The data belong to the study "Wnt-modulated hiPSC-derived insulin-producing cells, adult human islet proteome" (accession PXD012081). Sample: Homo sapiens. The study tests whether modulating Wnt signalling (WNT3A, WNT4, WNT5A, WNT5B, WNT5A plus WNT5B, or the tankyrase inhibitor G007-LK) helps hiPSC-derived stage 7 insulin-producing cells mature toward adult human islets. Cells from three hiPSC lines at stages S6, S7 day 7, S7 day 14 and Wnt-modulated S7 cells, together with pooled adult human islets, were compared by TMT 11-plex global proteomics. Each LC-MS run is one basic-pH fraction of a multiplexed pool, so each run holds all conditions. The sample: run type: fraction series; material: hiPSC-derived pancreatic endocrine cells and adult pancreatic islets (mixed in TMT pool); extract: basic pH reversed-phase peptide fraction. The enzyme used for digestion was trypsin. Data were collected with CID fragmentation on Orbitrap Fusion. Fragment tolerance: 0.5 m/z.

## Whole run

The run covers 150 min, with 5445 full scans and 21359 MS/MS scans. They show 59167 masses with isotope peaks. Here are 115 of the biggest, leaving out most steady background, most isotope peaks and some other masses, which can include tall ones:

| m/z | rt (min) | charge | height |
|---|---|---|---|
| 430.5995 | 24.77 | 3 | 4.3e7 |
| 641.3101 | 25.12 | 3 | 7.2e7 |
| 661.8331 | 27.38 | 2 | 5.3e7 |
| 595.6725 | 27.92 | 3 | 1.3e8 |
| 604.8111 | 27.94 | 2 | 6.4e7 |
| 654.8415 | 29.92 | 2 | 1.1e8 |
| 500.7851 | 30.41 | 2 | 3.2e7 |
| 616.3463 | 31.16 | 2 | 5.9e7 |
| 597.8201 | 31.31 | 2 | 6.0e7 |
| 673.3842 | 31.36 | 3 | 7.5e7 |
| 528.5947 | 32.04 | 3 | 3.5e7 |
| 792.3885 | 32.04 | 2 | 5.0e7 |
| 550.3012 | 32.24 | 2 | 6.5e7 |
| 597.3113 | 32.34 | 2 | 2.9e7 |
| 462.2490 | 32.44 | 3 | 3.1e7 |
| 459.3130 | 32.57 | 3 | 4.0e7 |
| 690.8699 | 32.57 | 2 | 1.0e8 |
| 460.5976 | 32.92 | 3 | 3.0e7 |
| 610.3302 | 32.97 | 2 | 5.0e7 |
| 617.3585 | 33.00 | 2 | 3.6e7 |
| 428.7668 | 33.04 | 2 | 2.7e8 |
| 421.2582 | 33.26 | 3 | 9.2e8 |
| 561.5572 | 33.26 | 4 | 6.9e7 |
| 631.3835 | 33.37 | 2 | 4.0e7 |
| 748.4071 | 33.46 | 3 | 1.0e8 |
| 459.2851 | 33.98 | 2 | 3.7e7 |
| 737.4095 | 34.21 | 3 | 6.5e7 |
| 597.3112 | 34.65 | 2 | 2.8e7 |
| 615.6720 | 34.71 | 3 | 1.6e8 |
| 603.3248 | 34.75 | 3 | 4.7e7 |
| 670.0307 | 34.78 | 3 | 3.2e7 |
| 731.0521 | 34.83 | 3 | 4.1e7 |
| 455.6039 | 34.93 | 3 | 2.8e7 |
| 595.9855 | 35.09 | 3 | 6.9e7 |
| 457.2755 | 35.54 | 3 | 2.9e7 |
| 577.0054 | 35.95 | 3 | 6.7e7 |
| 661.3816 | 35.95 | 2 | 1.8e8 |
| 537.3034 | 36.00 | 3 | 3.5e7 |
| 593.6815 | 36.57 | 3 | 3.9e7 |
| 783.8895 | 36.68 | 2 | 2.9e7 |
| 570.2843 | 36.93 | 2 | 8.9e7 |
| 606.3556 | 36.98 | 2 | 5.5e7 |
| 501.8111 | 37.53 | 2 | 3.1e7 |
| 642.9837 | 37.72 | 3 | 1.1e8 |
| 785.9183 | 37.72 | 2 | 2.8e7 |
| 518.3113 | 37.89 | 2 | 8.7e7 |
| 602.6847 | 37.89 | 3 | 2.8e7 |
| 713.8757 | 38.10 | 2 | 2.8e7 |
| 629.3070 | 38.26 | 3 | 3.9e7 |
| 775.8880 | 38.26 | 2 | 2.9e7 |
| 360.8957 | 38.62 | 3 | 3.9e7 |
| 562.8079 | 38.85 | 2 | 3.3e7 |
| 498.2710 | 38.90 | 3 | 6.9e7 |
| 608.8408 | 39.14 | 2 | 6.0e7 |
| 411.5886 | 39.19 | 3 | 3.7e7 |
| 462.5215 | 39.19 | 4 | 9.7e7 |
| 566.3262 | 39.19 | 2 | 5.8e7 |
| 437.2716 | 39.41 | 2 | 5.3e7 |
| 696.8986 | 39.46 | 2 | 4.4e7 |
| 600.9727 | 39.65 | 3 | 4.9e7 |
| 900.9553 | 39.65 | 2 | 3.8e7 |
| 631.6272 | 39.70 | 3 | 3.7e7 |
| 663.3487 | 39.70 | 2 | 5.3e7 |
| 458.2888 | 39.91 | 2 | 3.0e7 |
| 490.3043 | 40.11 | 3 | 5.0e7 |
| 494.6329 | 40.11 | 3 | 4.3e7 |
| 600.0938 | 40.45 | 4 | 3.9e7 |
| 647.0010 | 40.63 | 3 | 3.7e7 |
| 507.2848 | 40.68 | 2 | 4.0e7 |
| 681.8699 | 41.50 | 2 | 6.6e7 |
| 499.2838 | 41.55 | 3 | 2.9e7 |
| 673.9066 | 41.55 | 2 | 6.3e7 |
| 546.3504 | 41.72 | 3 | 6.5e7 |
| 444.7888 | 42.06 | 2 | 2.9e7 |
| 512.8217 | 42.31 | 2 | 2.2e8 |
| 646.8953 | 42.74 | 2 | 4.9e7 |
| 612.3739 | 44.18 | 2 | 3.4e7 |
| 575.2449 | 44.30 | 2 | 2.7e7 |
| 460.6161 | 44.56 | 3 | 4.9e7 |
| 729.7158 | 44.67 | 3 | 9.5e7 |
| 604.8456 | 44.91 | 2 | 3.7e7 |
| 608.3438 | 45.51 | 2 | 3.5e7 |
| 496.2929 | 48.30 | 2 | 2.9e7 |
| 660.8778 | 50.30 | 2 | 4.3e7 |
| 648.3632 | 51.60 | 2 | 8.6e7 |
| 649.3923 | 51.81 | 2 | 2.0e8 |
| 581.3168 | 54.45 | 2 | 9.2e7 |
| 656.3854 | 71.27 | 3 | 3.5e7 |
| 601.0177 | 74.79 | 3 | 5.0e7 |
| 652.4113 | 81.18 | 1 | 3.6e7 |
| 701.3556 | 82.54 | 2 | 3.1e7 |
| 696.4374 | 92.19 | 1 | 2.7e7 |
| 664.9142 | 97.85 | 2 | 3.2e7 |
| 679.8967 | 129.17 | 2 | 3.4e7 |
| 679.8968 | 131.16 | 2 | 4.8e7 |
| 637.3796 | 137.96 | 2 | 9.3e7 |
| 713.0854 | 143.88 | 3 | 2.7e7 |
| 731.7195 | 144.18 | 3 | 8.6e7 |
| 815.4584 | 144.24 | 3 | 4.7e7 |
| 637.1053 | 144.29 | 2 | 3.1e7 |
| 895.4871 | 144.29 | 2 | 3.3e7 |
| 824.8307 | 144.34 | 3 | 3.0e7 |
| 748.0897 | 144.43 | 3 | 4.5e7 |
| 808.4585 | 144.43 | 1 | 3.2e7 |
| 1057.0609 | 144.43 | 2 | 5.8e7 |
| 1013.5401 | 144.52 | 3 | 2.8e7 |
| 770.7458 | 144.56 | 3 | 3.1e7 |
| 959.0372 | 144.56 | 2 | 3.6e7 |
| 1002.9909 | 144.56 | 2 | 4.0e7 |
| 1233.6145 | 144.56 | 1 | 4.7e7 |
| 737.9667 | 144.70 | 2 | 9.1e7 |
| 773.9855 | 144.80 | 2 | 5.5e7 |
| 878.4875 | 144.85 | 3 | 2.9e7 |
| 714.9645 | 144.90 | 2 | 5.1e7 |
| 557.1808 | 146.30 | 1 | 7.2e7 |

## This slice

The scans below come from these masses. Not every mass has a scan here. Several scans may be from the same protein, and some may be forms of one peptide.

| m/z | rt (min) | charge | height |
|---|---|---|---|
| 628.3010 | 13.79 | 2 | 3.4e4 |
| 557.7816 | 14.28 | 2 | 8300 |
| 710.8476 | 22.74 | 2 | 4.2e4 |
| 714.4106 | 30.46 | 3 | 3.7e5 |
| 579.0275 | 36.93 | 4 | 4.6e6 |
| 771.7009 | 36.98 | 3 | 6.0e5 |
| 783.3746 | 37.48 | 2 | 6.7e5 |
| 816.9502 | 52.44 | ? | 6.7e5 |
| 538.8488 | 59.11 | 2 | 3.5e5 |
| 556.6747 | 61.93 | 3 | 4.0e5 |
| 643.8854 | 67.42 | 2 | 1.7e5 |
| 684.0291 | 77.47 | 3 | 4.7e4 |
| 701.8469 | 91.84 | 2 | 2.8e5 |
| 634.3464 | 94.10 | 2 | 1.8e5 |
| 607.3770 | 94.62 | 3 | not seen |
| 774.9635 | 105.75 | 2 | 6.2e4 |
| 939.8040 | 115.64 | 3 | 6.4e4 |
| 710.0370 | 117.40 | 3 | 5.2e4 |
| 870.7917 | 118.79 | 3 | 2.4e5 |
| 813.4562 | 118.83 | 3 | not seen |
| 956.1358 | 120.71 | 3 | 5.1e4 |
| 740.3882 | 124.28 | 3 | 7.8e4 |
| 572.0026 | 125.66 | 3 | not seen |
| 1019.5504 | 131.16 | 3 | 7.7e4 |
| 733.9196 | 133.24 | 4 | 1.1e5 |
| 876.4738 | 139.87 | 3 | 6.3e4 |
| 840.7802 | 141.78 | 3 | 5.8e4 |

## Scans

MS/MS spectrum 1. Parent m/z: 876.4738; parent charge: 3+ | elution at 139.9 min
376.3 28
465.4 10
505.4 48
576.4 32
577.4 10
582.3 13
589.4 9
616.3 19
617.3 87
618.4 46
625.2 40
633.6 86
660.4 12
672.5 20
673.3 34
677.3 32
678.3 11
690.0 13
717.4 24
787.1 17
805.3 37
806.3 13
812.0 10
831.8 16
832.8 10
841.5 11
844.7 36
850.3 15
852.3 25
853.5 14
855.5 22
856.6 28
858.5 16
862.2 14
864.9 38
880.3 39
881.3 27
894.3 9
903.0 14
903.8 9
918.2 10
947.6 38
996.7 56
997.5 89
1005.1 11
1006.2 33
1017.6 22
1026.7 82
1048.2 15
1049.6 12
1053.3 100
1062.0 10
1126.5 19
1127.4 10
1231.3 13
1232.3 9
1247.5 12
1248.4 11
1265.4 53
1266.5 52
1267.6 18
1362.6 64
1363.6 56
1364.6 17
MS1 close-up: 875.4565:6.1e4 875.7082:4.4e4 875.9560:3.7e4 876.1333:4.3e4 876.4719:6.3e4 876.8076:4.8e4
Suggested sequence: (+229.16)-TSLEGYPAGGSLPYSIQTAEK(+229.16) - 99%
Protein: Tyrosyl-DNA phosphodiesterase 1 (TDP1, Q9NUW8)
Assignments: 376.3: y1, 505.4: y2, 576.4: y3, 677.3: y4, 805.3: y5, 918.2: y6, 1265.4: y9, 690.0: y10²⁺, 660.4: b4, 717.4: b5, 880.3: b6, 625.2: b11²⁺, 1362.6: b12, 812.0: b14²⁺, 855.5: b15²⁺, 1026.7: b18²⁺, 1062.0: b19²⁺, 1126.5: b20²⁺, 616.3: b11-H2O²⁺, 903.0: b16-H2O²⁺, 1017.6: b18-H2O²⁺, 577.4: y3+i, 678.3: y4+i, 806.3: y5+i, 881.3: b6+i, 1266.5: y9+i, 1363.6: b12+i

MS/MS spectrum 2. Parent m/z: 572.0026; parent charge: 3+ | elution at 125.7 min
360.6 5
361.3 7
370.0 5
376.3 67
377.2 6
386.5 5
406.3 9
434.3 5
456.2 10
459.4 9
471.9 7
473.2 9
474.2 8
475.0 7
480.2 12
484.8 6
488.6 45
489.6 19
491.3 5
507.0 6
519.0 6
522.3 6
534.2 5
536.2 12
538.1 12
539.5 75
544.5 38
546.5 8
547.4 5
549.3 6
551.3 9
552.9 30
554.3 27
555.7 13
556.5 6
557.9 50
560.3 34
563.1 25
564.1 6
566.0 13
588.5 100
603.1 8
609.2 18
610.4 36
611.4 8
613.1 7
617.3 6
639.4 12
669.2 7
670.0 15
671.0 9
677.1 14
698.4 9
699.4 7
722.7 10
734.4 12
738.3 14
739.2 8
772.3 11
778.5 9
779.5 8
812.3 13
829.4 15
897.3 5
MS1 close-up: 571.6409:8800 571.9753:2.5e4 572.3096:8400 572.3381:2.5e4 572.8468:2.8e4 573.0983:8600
Suggested sequence: (+229.16)-SLQLTGFQAYK(+229.16) - 99%
Protein: Vacuolar protein sorting-associated protein 11 homolog (VPS11, Q9H270)
Assignments: 376.3: y1, 539.5: y2, 610.4: y3, 738.3: y4, 471.9: y6²⁺, 772.3: b5, 829.4: b6, 488.6: b7²⁺, 552.9: b8²⁺, 588.5: b9²⁺, 670.0: b10²⁺, 406.3: b6-H2O²⁺, 566.0: parent-H2O³⁺, 377.2: y1+i, 611.4: y3+i, 739.2: y4+i

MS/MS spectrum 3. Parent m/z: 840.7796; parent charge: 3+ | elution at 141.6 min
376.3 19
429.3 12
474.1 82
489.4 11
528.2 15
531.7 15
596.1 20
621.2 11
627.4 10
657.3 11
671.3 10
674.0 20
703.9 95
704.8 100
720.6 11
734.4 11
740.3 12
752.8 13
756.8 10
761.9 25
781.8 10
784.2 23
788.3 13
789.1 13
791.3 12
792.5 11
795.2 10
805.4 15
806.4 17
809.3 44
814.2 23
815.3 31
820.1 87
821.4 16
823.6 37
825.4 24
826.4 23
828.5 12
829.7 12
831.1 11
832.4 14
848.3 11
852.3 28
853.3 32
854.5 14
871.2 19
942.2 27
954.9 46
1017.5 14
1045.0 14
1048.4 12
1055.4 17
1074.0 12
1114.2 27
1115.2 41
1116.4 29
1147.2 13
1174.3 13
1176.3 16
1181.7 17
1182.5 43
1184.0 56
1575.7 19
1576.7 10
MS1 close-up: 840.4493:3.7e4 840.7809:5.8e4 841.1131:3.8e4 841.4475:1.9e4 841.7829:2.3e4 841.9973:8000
Suggested sequence: (+229.16)-GFGFVDFN(+0.98)SEEDAK(+229.16)AAK(+229.16) - 95%
Protein: Nucleolin (NCL, P19338)
Assignments: 376.3: y1, 703.9: y9²⁺, 761.9: y10²⁺, 942.2: y13²⁺, 852.3: b6, 823.6: b13²⁺, 814.2: b13-H2O²⁺

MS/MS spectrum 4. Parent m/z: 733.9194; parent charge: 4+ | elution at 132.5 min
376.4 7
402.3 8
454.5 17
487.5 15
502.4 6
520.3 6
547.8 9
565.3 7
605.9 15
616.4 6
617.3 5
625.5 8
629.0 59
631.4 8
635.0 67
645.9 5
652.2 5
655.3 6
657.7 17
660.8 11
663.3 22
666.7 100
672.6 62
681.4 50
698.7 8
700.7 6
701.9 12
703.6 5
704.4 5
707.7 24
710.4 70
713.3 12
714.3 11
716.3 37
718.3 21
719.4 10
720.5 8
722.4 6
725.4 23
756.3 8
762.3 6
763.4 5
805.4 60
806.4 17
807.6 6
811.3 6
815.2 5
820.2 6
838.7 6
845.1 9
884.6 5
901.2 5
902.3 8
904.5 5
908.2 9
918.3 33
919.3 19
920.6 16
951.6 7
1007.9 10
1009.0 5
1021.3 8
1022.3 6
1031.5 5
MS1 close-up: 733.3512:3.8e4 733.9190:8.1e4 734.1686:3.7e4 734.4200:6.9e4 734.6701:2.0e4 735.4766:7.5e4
Suggested sequence: (+229.16)-APEK(+229.16)PLHEVPSGNSLLSSETILR - 99%
Protein: SH3 domain-containing kinase-binding protein 1 (SH3KBP1, Q96B97)
Assignments: 502.4: y4, 631.4: y5, 718.3: y6, 805.4: y7, 918.3: y8, 1031.5: y9, 884.6: b4, 547.8: b6²⁺, 681.4: b8²⁺, 908.2: b13²⁺, 605.9: b13³⁺, 951.6: b14²⁺, 635.0: b14³⁺, 1007.9: b15²⁺, 672.6: b15³⁺, 710.4: b16³⁺, 845.1: b20³⁺, 719.4: y6+i, 806.4: y7+i, 919.3: y8+i

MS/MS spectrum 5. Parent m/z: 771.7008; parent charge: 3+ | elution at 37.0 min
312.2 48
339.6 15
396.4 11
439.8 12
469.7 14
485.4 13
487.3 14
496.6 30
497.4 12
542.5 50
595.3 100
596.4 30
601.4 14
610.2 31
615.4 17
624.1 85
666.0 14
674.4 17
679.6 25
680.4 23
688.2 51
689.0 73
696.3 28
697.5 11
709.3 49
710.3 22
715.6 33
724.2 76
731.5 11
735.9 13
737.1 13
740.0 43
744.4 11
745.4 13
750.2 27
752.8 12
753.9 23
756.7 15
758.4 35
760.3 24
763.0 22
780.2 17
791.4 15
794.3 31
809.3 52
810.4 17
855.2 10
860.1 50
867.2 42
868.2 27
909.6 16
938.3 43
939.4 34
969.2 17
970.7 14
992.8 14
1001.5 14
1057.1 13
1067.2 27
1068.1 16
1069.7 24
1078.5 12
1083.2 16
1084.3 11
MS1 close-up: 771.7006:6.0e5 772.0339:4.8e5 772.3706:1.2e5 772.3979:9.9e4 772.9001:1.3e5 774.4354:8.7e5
Suggested sequence: (+229.16)-HEVTIC(+57.02)NYEASANPADHR - 99%
Protein: PITH domain-containing protein 1 (PITHD1, Q9GZP4)
Assignments: 312.2: y2, 709.3: y6, 780.2: y7, 867.2: y8, 938.3: y9, 469.7: y9²⁺, 752.8: y13²⁺, 909.6: y16²⁺, 696.3: b4, 485.4: b6²⁺, 542.5: b7²⁺, 624.1: b8²⁺, 688.2: b9²⁺, 724.2: b10²⁺, 1001.5: b16²⁺, 791.4: b5-H2O, 595.3: y5 or b3, 809.3: b5 or y14²⁺, 860.1: y15²⁺ or b13²⁺, 697.5: b4+i, 710.3: y6+i, 868.2: y8+i

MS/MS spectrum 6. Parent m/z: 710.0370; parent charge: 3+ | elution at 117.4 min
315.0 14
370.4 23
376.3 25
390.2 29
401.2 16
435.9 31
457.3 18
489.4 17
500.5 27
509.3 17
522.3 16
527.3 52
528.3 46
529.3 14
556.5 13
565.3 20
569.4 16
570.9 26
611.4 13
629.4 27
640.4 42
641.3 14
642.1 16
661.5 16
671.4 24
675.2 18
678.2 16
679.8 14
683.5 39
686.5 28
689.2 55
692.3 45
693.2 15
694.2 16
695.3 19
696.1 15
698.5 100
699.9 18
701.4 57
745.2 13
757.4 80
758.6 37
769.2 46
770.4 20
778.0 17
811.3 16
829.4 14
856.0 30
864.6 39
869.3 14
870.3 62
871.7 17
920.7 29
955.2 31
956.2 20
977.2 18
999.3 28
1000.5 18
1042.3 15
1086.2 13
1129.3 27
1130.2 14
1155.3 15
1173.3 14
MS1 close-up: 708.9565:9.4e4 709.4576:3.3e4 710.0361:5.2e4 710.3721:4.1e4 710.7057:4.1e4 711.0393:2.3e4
Suggested sequence: (+229.16)-NIATQLESSWELHTNR - 99%
Protein: E3 ubiquitin-protein ligase HECTD1 (HECTD1, Q9ULT8)
Assignments: 390.2: y3, 527.3: y4, 640.4: y5, 769.2: y6, 955.2: y7, 1042.3: y8, 1129.3: y9, 565.3: y9²⁺, 686.5: y11²⁺, 457.3: b2, 629.4: b4, 757.4: b5, 920.7: b14²⁺, 509.3: y4-H2O, 611.4: b4-H2O, 671.4: b10-H2O²⁺, 870.3: b13²⁺ or b6, 641.3: y5+i, 758.6: b5+i, 770.4: y6+i, 956.2: y7+i, 1130.2: y9+i

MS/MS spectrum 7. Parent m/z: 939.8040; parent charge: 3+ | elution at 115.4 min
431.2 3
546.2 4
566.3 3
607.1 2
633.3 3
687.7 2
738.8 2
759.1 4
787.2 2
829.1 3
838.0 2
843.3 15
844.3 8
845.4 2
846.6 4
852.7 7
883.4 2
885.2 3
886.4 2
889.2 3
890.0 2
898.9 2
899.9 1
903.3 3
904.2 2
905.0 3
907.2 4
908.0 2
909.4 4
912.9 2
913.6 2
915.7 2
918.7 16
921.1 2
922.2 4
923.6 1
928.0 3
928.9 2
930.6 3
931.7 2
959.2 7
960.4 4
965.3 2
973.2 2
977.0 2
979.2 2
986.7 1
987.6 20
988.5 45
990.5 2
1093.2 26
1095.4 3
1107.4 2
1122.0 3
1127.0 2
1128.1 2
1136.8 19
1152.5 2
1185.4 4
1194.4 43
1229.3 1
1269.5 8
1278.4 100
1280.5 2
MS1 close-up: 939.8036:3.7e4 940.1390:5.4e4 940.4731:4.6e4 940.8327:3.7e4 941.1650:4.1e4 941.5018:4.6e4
Suggested sequence: (+229.16)-ENGSDNLPSSAGSGDK(+229.16)PLSDPAPF - 90%
Protein: Tumor protein D54 (TPD52L2, O43399)
Assignments: 431.2: y4, 546.2: y5, 633.3: y6, 843.3: y8, 759.1: y13²⁺, 838.0: y15²⁺, 846.6: b6, 988.5: b16²⁺, 1093.2: b18²⁺, 1136.8: b19²⁺, 1194.4: b20²⁺, 1278.4: b22²⁺, 844.3: y8+i

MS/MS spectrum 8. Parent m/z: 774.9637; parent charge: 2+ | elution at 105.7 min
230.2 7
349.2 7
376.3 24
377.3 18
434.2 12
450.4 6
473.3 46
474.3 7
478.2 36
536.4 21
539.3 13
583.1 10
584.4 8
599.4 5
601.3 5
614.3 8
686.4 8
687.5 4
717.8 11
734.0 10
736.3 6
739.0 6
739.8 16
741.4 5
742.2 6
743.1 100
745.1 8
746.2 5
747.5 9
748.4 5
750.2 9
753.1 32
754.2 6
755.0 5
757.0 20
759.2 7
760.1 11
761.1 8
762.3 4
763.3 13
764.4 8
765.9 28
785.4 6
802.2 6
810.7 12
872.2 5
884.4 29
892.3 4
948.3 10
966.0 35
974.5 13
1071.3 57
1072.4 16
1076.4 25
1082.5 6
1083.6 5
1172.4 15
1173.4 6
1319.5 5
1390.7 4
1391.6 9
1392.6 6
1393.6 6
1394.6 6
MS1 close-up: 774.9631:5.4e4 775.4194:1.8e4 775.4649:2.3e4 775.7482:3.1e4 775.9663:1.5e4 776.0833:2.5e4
Suggested sequence: (+229.16)-FTPPIYQPK(+229.16) - 99%
Protein: Large ribosomal subunit protein mL45 (MRPL45, Q9BRJ2)
Assignments: 376.3: y1, 473.3: y2, 601.3: y3, 974.5: y6, 1071.3: y7, 536.4: y7²⁺, 1172.4: y8, 478.2: b2, 785.4: b5, 948.3: b6, 1076.4: b7, 584.4: y3-NH3, 349.2: a1, 450.4: a2, 765.9: parent-H2O²⁺, 474.3: y2+i, 1072.4: y7+i

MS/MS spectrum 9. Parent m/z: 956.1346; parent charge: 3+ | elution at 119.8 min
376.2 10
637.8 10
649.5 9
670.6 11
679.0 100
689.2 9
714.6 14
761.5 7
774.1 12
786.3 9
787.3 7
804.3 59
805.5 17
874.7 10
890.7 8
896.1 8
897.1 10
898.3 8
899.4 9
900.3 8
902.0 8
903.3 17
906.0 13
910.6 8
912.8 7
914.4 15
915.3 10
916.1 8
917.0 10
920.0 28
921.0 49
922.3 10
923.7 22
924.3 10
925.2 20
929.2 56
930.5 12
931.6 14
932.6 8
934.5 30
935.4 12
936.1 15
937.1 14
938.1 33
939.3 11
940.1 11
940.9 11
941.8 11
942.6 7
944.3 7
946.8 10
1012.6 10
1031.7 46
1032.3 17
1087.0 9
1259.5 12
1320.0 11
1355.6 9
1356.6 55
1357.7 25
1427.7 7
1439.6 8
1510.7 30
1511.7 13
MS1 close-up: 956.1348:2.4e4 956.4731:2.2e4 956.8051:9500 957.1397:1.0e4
Suggested sequence: (+229.16)-VATSTDPSC(+57.02)SGFAPPDFNHC(+57.02)LK(+229.16) - 90%
Protein: Solute carrier family 22 member 17 (SLC22A17, Q8WUG5)
Assignments: 376.2: y1, 649.5: y3, 786.3: y4, 1259.5: y8, 1356.6: y9, 679.0: y9²⁺, 1427.7: y10, 940.1: y14²⁺, 1031.7: y16²⁺, 689.2: b5, 1439.6: b12, 1510.7: b13, 910.6: b16²⁺, 637.8: b11-H2O²⁺, 804.3: b6 or b14²⁺, 1357.7: y9+i, 1511.7: b13+i

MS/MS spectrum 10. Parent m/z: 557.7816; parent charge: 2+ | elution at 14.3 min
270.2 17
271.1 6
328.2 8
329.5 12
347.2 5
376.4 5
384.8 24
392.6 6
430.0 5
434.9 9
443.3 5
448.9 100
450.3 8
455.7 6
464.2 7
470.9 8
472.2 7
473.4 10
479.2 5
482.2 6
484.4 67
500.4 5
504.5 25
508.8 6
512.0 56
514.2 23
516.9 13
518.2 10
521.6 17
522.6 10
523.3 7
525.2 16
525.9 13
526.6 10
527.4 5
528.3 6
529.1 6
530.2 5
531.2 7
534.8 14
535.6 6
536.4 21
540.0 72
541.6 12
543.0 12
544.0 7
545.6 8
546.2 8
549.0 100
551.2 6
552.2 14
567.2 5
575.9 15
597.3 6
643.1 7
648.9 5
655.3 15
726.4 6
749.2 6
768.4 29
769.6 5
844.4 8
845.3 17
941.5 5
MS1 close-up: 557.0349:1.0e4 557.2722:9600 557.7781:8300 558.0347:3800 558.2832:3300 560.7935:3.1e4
Suggested sequence: not identified

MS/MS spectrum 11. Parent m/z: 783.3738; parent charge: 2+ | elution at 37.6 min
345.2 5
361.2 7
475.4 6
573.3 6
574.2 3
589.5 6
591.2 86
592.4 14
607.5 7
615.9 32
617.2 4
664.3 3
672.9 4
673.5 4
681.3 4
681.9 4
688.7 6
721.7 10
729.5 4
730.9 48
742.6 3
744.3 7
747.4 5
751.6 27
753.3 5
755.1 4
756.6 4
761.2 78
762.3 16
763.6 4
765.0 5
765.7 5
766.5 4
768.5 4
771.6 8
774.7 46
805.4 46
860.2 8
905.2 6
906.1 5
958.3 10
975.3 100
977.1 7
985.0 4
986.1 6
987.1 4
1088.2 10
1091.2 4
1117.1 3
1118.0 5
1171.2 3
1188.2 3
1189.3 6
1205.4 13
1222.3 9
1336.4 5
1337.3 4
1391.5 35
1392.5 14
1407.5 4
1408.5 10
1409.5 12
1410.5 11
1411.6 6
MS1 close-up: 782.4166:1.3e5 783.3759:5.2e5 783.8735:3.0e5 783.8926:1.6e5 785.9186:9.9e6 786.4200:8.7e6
Suggested sequence: (+229.16)-MNNGDVDLTSDR - 99%
Protein: Contactin-1 (CNTN1, Q12860)
Assignments: 591.2: y5, 805.4: y7, 1205.4: y11, 361.2: b1, 761.2: b5, 860.2: b6, 975.3: b7, 1088.2: b8, 1189.3: b9, 1391.5: b11, 573.3: y5-H2O, 744.3: b5-NH3, 958.3: b7-NH3, 774.7: parent-H2O²⁺, 592.4: y5+i, 762.3: b5+i, 1392.5: b11+i

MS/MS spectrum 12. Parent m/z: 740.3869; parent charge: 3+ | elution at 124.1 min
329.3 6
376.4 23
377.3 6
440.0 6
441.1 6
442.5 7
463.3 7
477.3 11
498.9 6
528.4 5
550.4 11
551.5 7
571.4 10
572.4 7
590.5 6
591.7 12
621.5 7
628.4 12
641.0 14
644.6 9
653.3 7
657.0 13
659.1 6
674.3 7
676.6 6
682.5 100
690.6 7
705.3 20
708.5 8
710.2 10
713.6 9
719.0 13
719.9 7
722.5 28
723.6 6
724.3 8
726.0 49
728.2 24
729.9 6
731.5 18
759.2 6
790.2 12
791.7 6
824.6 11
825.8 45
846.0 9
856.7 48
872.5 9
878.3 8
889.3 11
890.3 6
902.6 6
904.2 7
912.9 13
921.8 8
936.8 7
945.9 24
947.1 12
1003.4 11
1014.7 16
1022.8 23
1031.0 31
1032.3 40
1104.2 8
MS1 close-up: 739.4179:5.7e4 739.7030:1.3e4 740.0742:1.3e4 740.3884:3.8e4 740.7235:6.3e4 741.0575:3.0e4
Suggested sequence: (+229.16)-VIEGLDTGLQGMC(+57.02)VGERR - 90%
Protein: Peptidyl-prolyl cis-trans isomerase FKBP10 (FKBP10, Q96AY3)
Assignments: 682.5: y12²⁺, 550.4: y15³⁺, 945.9: y17²⁺, 329.3: b1, 442.5: b2, 571.4: b3, 856.7: b6, 1014.7: b8, 657.0: b11²⁺, 722.5: b12²⁺, 628.4: b4 or b10²⁺, 713.6: b12-H2O²⁺ or a5, 889.3: y16²⁺ or y7-H2O

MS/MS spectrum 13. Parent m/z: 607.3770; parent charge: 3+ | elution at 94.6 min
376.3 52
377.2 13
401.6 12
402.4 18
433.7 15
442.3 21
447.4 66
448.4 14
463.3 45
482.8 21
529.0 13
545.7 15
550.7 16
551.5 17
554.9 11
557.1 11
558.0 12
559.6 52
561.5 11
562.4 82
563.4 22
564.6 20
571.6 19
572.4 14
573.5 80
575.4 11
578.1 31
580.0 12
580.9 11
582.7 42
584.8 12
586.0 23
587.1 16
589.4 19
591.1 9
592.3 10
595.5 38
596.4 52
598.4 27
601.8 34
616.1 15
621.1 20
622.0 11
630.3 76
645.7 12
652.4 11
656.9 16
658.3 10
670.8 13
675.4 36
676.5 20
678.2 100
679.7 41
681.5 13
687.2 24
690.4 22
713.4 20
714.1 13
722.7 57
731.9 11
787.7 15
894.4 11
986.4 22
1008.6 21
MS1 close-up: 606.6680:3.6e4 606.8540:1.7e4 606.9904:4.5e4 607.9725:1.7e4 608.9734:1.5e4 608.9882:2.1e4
Suggested sequence: (+229.16)-LVPLNQNHLVSK(+229.16) - 99%
Protein: HEAT repeat-containing protein 6 (HEATR6, Q6AI08)
Assignments: 376.3: y1, 463.3: y2, 562.4: y3, 675.4: y4, 584.8: y8²⁺, 442.3: b2, 652.4: b4, 1008.6: b7, 573.5: b8²⁺, 630.3: b9²⁺, 679.7: b10²⁺, 722.7: b11²⁺, 377.2: y1+i, 563.4: y3+i, 676.5: y4+i

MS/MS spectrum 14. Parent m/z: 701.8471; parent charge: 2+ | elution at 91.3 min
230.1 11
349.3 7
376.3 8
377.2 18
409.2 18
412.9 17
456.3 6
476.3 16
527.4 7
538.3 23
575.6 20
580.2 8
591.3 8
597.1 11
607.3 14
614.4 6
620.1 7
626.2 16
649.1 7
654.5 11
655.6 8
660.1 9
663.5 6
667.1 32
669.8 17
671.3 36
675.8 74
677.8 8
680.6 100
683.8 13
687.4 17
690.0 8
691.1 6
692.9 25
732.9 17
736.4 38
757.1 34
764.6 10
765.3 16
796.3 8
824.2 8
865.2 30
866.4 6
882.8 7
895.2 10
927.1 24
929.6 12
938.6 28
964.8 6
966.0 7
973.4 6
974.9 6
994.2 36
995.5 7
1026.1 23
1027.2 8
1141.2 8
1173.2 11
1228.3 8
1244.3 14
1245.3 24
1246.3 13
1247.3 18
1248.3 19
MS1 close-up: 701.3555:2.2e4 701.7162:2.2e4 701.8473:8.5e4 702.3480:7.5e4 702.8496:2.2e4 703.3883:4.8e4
Suggested sequence: (+229.16)-FVMQ(+0.98)EEFSR - 99%
Protein: Protein disulfide-isomerase A3 (PDIA3, P30101)
Assignments: 409.2: y3, 538.3: y4, 667.1: y5, 796.3: y6, 927.1: y7, 1026.1: y8, 377.2: b1, 476.3: b2, 607.3: b3, 736.4: b4, 865.2: b5, 994.2: b6, 1228.3: b8, 649.1: y5-H2O, 349.3: a1, 692.9: parent-H2O²⁺, 1027.2: y8+i

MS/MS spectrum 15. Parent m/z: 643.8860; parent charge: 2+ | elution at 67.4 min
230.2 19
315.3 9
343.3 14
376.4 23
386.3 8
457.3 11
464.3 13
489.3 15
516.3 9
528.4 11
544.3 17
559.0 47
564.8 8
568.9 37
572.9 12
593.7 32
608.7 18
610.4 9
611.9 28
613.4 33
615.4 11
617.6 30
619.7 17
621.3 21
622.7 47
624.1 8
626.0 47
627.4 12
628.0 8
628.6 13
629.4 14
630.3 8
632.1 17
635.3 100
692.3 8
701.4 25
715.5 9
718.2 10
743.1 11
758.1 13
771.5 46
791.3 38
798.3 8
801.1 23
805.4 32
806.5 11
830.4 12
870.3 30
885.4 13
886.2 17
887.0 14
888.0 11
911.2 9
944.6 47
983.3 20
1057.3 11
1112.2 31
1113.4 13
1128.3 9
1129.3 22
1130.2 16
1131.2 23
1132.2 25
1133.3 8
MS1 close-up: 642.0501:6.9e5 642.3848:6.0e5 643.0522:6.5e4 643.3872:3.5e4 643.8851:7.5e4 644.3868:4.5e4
Suggested sequence: (+229.16)-LNSVQVLER - 99%
Protein: BTB/POZ domain-containing protein KCTD15 (KCTD15, Q96SI1) (or a close relative)
Assignments: 743.1: y6, 830.4: y7, 944.6: y8, 343.3: b1, 457.3: b2, 544.3: b3, 771.5: b5, 870.3: b6, 983.3: b7, 1112.2: b8, 516.3: a3 or y4, 1113.4: b8+i

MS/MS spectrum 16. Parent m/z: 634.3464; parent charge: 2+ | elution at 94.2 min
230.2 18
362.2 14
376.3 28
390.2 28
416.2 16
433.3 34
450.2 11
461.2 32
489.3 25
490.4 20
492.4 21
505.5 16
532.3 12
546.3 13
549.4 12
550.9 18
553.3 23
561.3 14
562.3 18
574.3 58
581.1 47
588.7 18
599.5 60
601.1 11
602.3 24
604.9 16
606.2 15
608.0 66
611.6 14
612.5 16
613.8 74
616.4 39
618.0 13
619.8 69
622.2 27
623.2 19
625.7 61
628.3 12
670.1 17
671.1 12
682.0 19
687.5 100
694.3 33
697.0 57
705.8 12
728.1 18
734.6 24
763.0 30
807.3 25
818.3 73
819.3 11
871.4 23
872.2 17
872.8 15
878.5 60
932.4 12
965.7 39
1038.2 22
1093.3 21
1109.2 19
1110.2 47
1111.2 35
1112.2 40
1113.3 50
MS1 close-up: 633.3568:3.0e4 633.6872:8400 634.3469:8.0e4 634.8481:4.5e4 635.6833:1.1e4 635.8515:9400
Suggested sequence: (+229.16)-C(+57.02)AILMFQR - 99%
Protein: Dimethyladenosine transferase (DIMT1, Q9UNQ2)
Assignments: 450.2: y3, 581.1: y4, 694.3: y5, 807.3: y6, 878.5: y7, 390.2: b1, 461.2: b2, 574.3: b3, 687.5: b4, 818.3: b5, 965.7: b6, 362.2: a1, 433.3: a2, 546.3: a3, 625.7: parent-H2O²⁺, 819.3: b5+i

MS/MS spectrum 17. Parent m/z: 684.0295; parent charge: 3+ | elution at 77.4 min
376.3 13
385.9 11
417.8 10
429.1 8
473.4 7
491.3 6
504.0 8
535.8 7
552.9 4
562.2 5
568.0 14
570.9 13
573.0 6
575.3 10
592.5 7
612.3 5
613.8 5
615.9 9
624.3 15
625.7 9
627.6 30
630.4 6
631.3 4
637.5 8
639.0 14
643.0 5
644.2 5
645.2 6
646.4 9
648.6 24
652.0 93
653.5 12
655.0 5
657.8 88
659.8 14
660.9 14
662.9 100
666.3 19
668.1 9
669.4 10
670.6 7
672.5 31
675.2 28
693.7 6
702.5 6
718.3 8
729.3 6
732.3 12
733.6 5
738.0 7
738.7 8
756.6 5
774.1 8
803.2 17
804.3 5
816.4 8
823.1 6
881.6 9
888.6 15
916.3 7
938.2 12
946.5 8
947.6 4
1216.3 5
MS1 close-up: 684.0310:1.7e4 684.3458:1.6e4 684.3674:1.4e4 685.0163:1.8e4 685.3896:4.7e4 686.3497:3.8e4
Suggested sequence: (+229.16)-RSVM(+15.99)DATQIAGLNC(+57.02)LR - 99%
Protein: Heat shock 70 kDa protein 4 (HSPA4, P34932)
Assignments: 562.2: y4, 675.2: y5, 732.3: y6, 803.2: y7, 916.3: y8, 666.3: y12²⁺, 417.8: b5²⁺, 504.0: b7²⁺, 568.0: b8²⁺, 624.3: b9²⁺, 659.8: b10²⁺, 938.2: b15²⁺, 804.3: y7+i

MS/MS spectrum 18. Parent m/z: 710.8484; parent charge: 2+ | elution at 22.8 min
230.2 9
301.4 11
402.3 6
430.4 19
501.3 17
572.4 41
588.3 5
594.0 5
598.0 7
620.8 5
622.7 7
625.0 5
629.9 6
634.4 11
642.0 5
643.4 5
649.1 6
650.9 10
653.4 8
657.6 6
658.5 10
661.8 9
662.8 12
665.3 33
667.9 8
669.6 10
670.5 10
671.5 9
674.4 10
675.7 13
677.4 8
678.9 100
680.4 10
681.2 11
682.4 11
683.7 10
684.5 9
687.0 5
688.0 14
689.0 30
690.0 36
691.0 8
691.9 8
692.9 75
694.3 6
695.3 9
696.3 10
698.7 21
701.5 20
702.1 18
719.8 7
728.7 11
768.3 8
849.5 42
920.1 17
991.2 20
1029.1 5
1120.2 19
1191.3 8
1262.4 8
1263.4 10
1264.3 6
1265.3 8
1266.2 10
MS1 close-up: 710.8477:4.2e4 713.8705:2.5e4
Suggested sequence: (+229.16)-AEAAPVC(+57.02)C(+57.02)SAR - 99%
Protein: Sialin (SLC17A5, Q9NRA2)
Assignments: 653.4: y5, 849.5: y7, 301.4: b1, 430.4: b2, 501.3: b3, 572.4: b4, 669.6: b5, 768.3: b6, 402.3: a2, 702.1: parent-H2O²⁺

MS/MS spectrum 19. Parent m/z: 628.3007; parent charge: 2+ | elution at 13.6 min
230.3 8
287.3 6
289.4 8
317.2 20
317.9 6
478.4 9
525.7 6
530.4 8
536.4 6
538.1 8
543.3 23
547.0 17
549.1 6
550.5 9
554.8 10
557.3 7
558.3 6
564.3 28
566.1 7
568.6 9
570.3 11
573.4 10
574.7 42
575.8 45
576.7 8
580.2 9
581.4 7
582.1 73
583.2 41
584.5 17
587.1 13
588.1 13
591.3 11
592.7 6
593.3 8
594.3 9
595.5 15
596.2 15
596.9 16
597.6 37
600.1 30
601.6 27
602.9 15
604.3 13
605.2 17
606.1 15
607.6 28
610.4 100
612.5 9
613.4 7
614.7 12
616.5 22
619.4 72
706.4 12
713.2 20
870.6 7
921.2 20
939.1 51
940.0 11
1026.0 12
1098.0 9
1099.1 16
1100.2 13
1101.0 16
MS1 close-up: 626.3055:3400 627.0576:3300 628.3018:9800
Suggested sequence: (+229.16)-SPEYTNC(+57.02)R - 90%
Protein: Terminal uridylyltransferase 4 (TUT4, Q5TAX3)
Assignments: 713.2: y5, 939.1: y7, 317.2: b1, 543.3: b3, 706.4: b4, 317.9: y2-NH3, 921.2: b6 or y7-H2O, 619.4: parent-H2O²⁺, 940.0: y7+i

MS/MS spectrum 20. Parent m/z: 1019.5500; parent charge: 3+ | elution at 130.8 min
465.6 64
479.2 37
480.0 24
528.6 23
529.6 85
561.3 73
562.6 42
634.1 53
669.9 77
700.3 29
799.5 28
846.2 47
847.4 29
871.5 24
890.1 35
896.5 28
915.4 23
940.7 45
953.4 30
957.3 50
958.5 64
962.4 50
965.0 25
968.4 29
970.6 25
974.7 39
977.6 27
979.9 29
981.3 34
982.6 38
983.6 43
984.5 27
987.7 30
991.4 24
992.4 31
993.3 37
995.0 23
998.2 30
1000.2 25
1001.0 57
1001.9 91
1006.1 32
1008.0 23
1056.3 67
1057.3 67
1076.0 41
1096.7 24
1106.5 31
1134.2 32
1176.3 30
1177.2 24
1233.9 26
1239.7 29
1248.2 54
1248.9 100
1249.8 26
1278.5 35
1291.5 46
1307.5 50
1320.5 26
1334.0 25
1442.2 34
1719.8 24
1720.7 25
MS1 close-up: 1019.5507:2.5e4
Suggested sequence: unidentified

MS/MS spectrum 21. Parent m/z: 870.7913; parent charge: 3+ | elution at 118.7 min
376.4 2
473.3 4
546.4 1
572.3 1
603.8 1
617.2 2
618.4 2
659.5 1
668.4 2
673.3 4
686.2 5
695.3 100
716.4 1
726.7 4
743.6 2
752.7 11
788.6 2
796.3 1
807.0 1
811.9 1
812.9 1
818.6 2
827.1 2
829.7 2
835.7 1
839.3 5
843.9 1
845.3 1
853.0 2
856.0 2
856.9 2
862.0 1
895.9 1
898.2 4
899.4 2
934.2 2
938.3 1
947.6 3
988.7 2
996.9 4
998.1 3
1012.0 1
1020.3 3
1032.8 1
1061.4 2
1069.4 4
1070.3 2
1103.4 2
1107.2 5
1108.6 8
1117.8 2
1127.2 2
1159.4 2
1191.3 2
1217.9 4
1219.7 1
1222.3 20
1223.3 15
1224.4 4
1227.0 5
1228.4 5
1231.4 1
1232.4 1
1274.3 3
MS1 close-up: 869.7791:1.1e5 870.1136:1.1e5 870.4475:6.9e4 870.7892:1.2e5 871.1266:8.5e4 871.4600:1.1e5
Suggested sequence: (+229.16)-QDVSWFDDPK(+229.16)NTTGALTTR - 99%
Protein: ATP-dependent translocase ABCB1 (ABCB1, P08183)
Assignments: 695.3: y11²⁺, 752.7: y12²⁺, 1069.4: y17²⁺, 1107.2: b7, 1222.3: b8, 996.9: b13²⁺, 1223.3: b8+i

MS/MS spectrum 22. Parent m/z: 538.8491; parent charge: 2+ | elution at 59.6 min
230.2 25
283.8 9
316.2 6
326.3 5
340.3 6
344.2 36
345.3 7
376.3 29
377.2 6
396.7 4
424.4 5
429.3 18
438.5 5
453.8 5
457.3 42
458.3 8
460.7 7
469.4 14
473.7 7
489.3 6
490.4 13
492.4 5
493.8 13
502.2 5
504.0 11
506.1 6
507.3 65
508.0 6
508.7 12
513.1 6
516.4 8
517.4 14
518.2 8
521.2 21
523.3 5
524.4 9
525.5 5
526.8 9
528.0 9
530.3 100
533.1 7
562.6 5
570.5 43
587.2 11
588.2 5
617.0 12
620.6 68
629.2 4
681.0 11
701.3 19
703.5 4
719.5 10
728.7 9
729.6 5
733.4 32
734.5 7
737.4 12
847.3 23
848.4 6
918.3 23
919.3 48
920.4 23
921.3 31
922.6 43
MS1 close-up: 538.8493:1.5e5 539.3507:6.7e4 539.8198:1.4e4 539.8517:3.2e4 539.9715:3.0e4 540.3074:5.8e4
Suggested sequence: none found

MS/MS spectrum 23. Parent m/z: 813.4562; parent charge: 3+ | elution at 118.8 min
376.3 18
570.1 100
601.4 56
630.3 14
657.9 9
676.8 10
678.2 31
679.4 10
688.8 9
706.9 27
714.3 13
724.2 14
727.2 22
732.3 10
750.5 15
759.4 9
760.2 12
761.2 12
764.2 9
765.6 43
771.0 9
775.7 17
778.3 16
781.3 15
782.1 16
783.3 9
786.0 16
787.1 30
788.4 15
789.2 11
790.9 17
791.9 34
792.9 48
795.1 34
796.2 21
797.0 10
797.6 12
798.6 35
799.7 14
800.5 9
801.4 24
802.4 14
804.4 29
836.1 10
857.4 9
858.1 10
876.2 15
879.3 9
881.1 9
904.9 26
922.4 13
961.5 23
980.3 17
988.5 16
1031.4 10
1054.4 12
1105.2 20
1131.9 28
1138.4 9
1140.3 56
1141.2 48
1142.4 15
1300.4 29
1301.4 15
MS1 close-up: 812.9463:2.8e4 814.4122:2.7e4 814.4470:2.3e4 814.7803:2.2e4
Suggested sequence: (+229.16)-TSVLYQYTDGK(+229.16)FNSK(+229.16) - 99%
Protein: Ras-related protein Rab-27A (RAB27A, P51159)
Assignments: 376.3: y1, 570.1: y6²⁺, 678.2: y8²⁺, 759.4: y9²⁺, 904.9: y11²⁺, 961.5: y12²⁺, 630.3: b4, 858.1: b11²⁺, 988.5: b13²⁺

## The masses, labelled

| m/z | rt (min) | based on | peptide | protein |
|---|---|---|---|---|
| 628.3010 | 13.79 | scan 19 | (+229.16)-SPEYTNC(+57.02)R | TUT4 |
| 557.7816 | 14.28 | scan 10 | not assigned | - |
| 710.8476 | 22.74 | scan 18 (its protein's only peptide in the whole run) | (+229.16)-AEAAPVC(+57.02)C(+57.02)SAR | SLC17A5 (rests on one peptide) |
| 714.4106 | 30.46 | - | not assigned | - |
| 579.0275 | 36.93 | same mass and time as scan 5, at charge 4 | (+229.16)-HEVTIC(+57.02)NYEASANPADHR | PITHD1 |
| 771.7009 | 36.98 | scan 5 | (+229.16)-HEVTIC(+57.02)NYEASANPADHR | PITHD1 |
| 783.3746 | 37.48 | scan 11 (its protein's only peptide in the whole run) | (+229.16)-MNNGDVDLTSDR | CNTN1 (rests on one peptide) |
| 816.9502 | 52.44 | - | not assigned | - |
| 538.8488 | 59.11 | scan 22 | not assigned | - |
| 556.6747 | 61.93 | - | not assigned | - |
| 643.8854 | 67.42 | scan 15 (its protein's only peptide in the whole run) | (+229.16)-LNSVQVLER | KCTD15 (or a close relative) (rests on one peptide) |
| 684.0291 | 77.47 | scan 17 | (+229.16)-RSVM(+15.99)DATQIAGLNC(+57.02)LR | HSPA4 |
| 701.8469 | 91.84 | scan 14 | (+229.16)-FVMQ(+0.98)EEFSR | PDIA3 |
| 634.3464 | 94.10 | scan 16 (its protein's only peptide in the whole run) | (+229.16)-C(+57.02)AILMFQR | DIMT1 (rests on one peptide) |
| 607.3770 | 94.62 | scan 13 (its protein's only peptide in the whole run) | (+229.16)-LVPLNQNHLVSK(+229.16) | HEATR6 (rests on one peptide) |
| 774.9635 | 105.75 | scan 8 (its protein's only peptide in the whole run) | (+229.16)-FTPPIYQPK(+229.16) | MRPL45 (rests on one peptide) |
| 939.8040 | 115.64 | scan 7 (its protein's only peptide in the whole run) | (+229.16)-ENGSDNLPSSAGSGDK(+229.16)PLSDPAPF | TPD52L2 (rests on one peptide) |
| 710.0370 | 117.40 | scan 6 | (+229.16)-NIATQLESSWELHTNR | HECTD1 |
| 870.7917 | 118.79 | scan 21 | (+229.16)-QDVSWFDDPK(+229.16)NTTGALTTR | ABCB1 |
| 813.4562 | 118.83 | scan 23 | (+229.16)-TSVLYQYTDGK(+229.16)FNSK(+229.16) | RAB27A |
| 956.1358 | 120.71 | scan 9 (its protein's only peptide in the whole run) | (+229.16)-VATSTDPSC(+57.02)SGFAPPDFNHC(+57.02)LK(+229.16) | SLC22A17 (rests on one peptide) |
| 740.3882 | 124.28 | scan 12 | (+229.16)-VIEGLDTGLQGMC(+57.02)VGERR | FKBP10 |
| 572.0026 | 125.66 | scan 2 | (+229.16)-SLQLTGFQAYK(+229.16) | VPS11 |
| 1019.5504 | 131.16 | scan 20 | not assigned | - |
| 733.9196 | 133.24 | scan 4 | (+229.16)-APEK(+229.16)PLHEVPSGNSLLSSETILR | SH3KBP1 |
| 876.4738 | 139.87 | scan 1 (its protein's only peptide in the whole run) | (+229.16)-TSLEGYPAGGSLPYSIQTAEK(+229.16) | TDP1 (rests on one peptide) |
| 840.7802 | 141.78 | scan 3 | (+229.16)-GFGFVDFN(+0.98)SEEDAK(+229.16)AAK(+229.16) | NCL |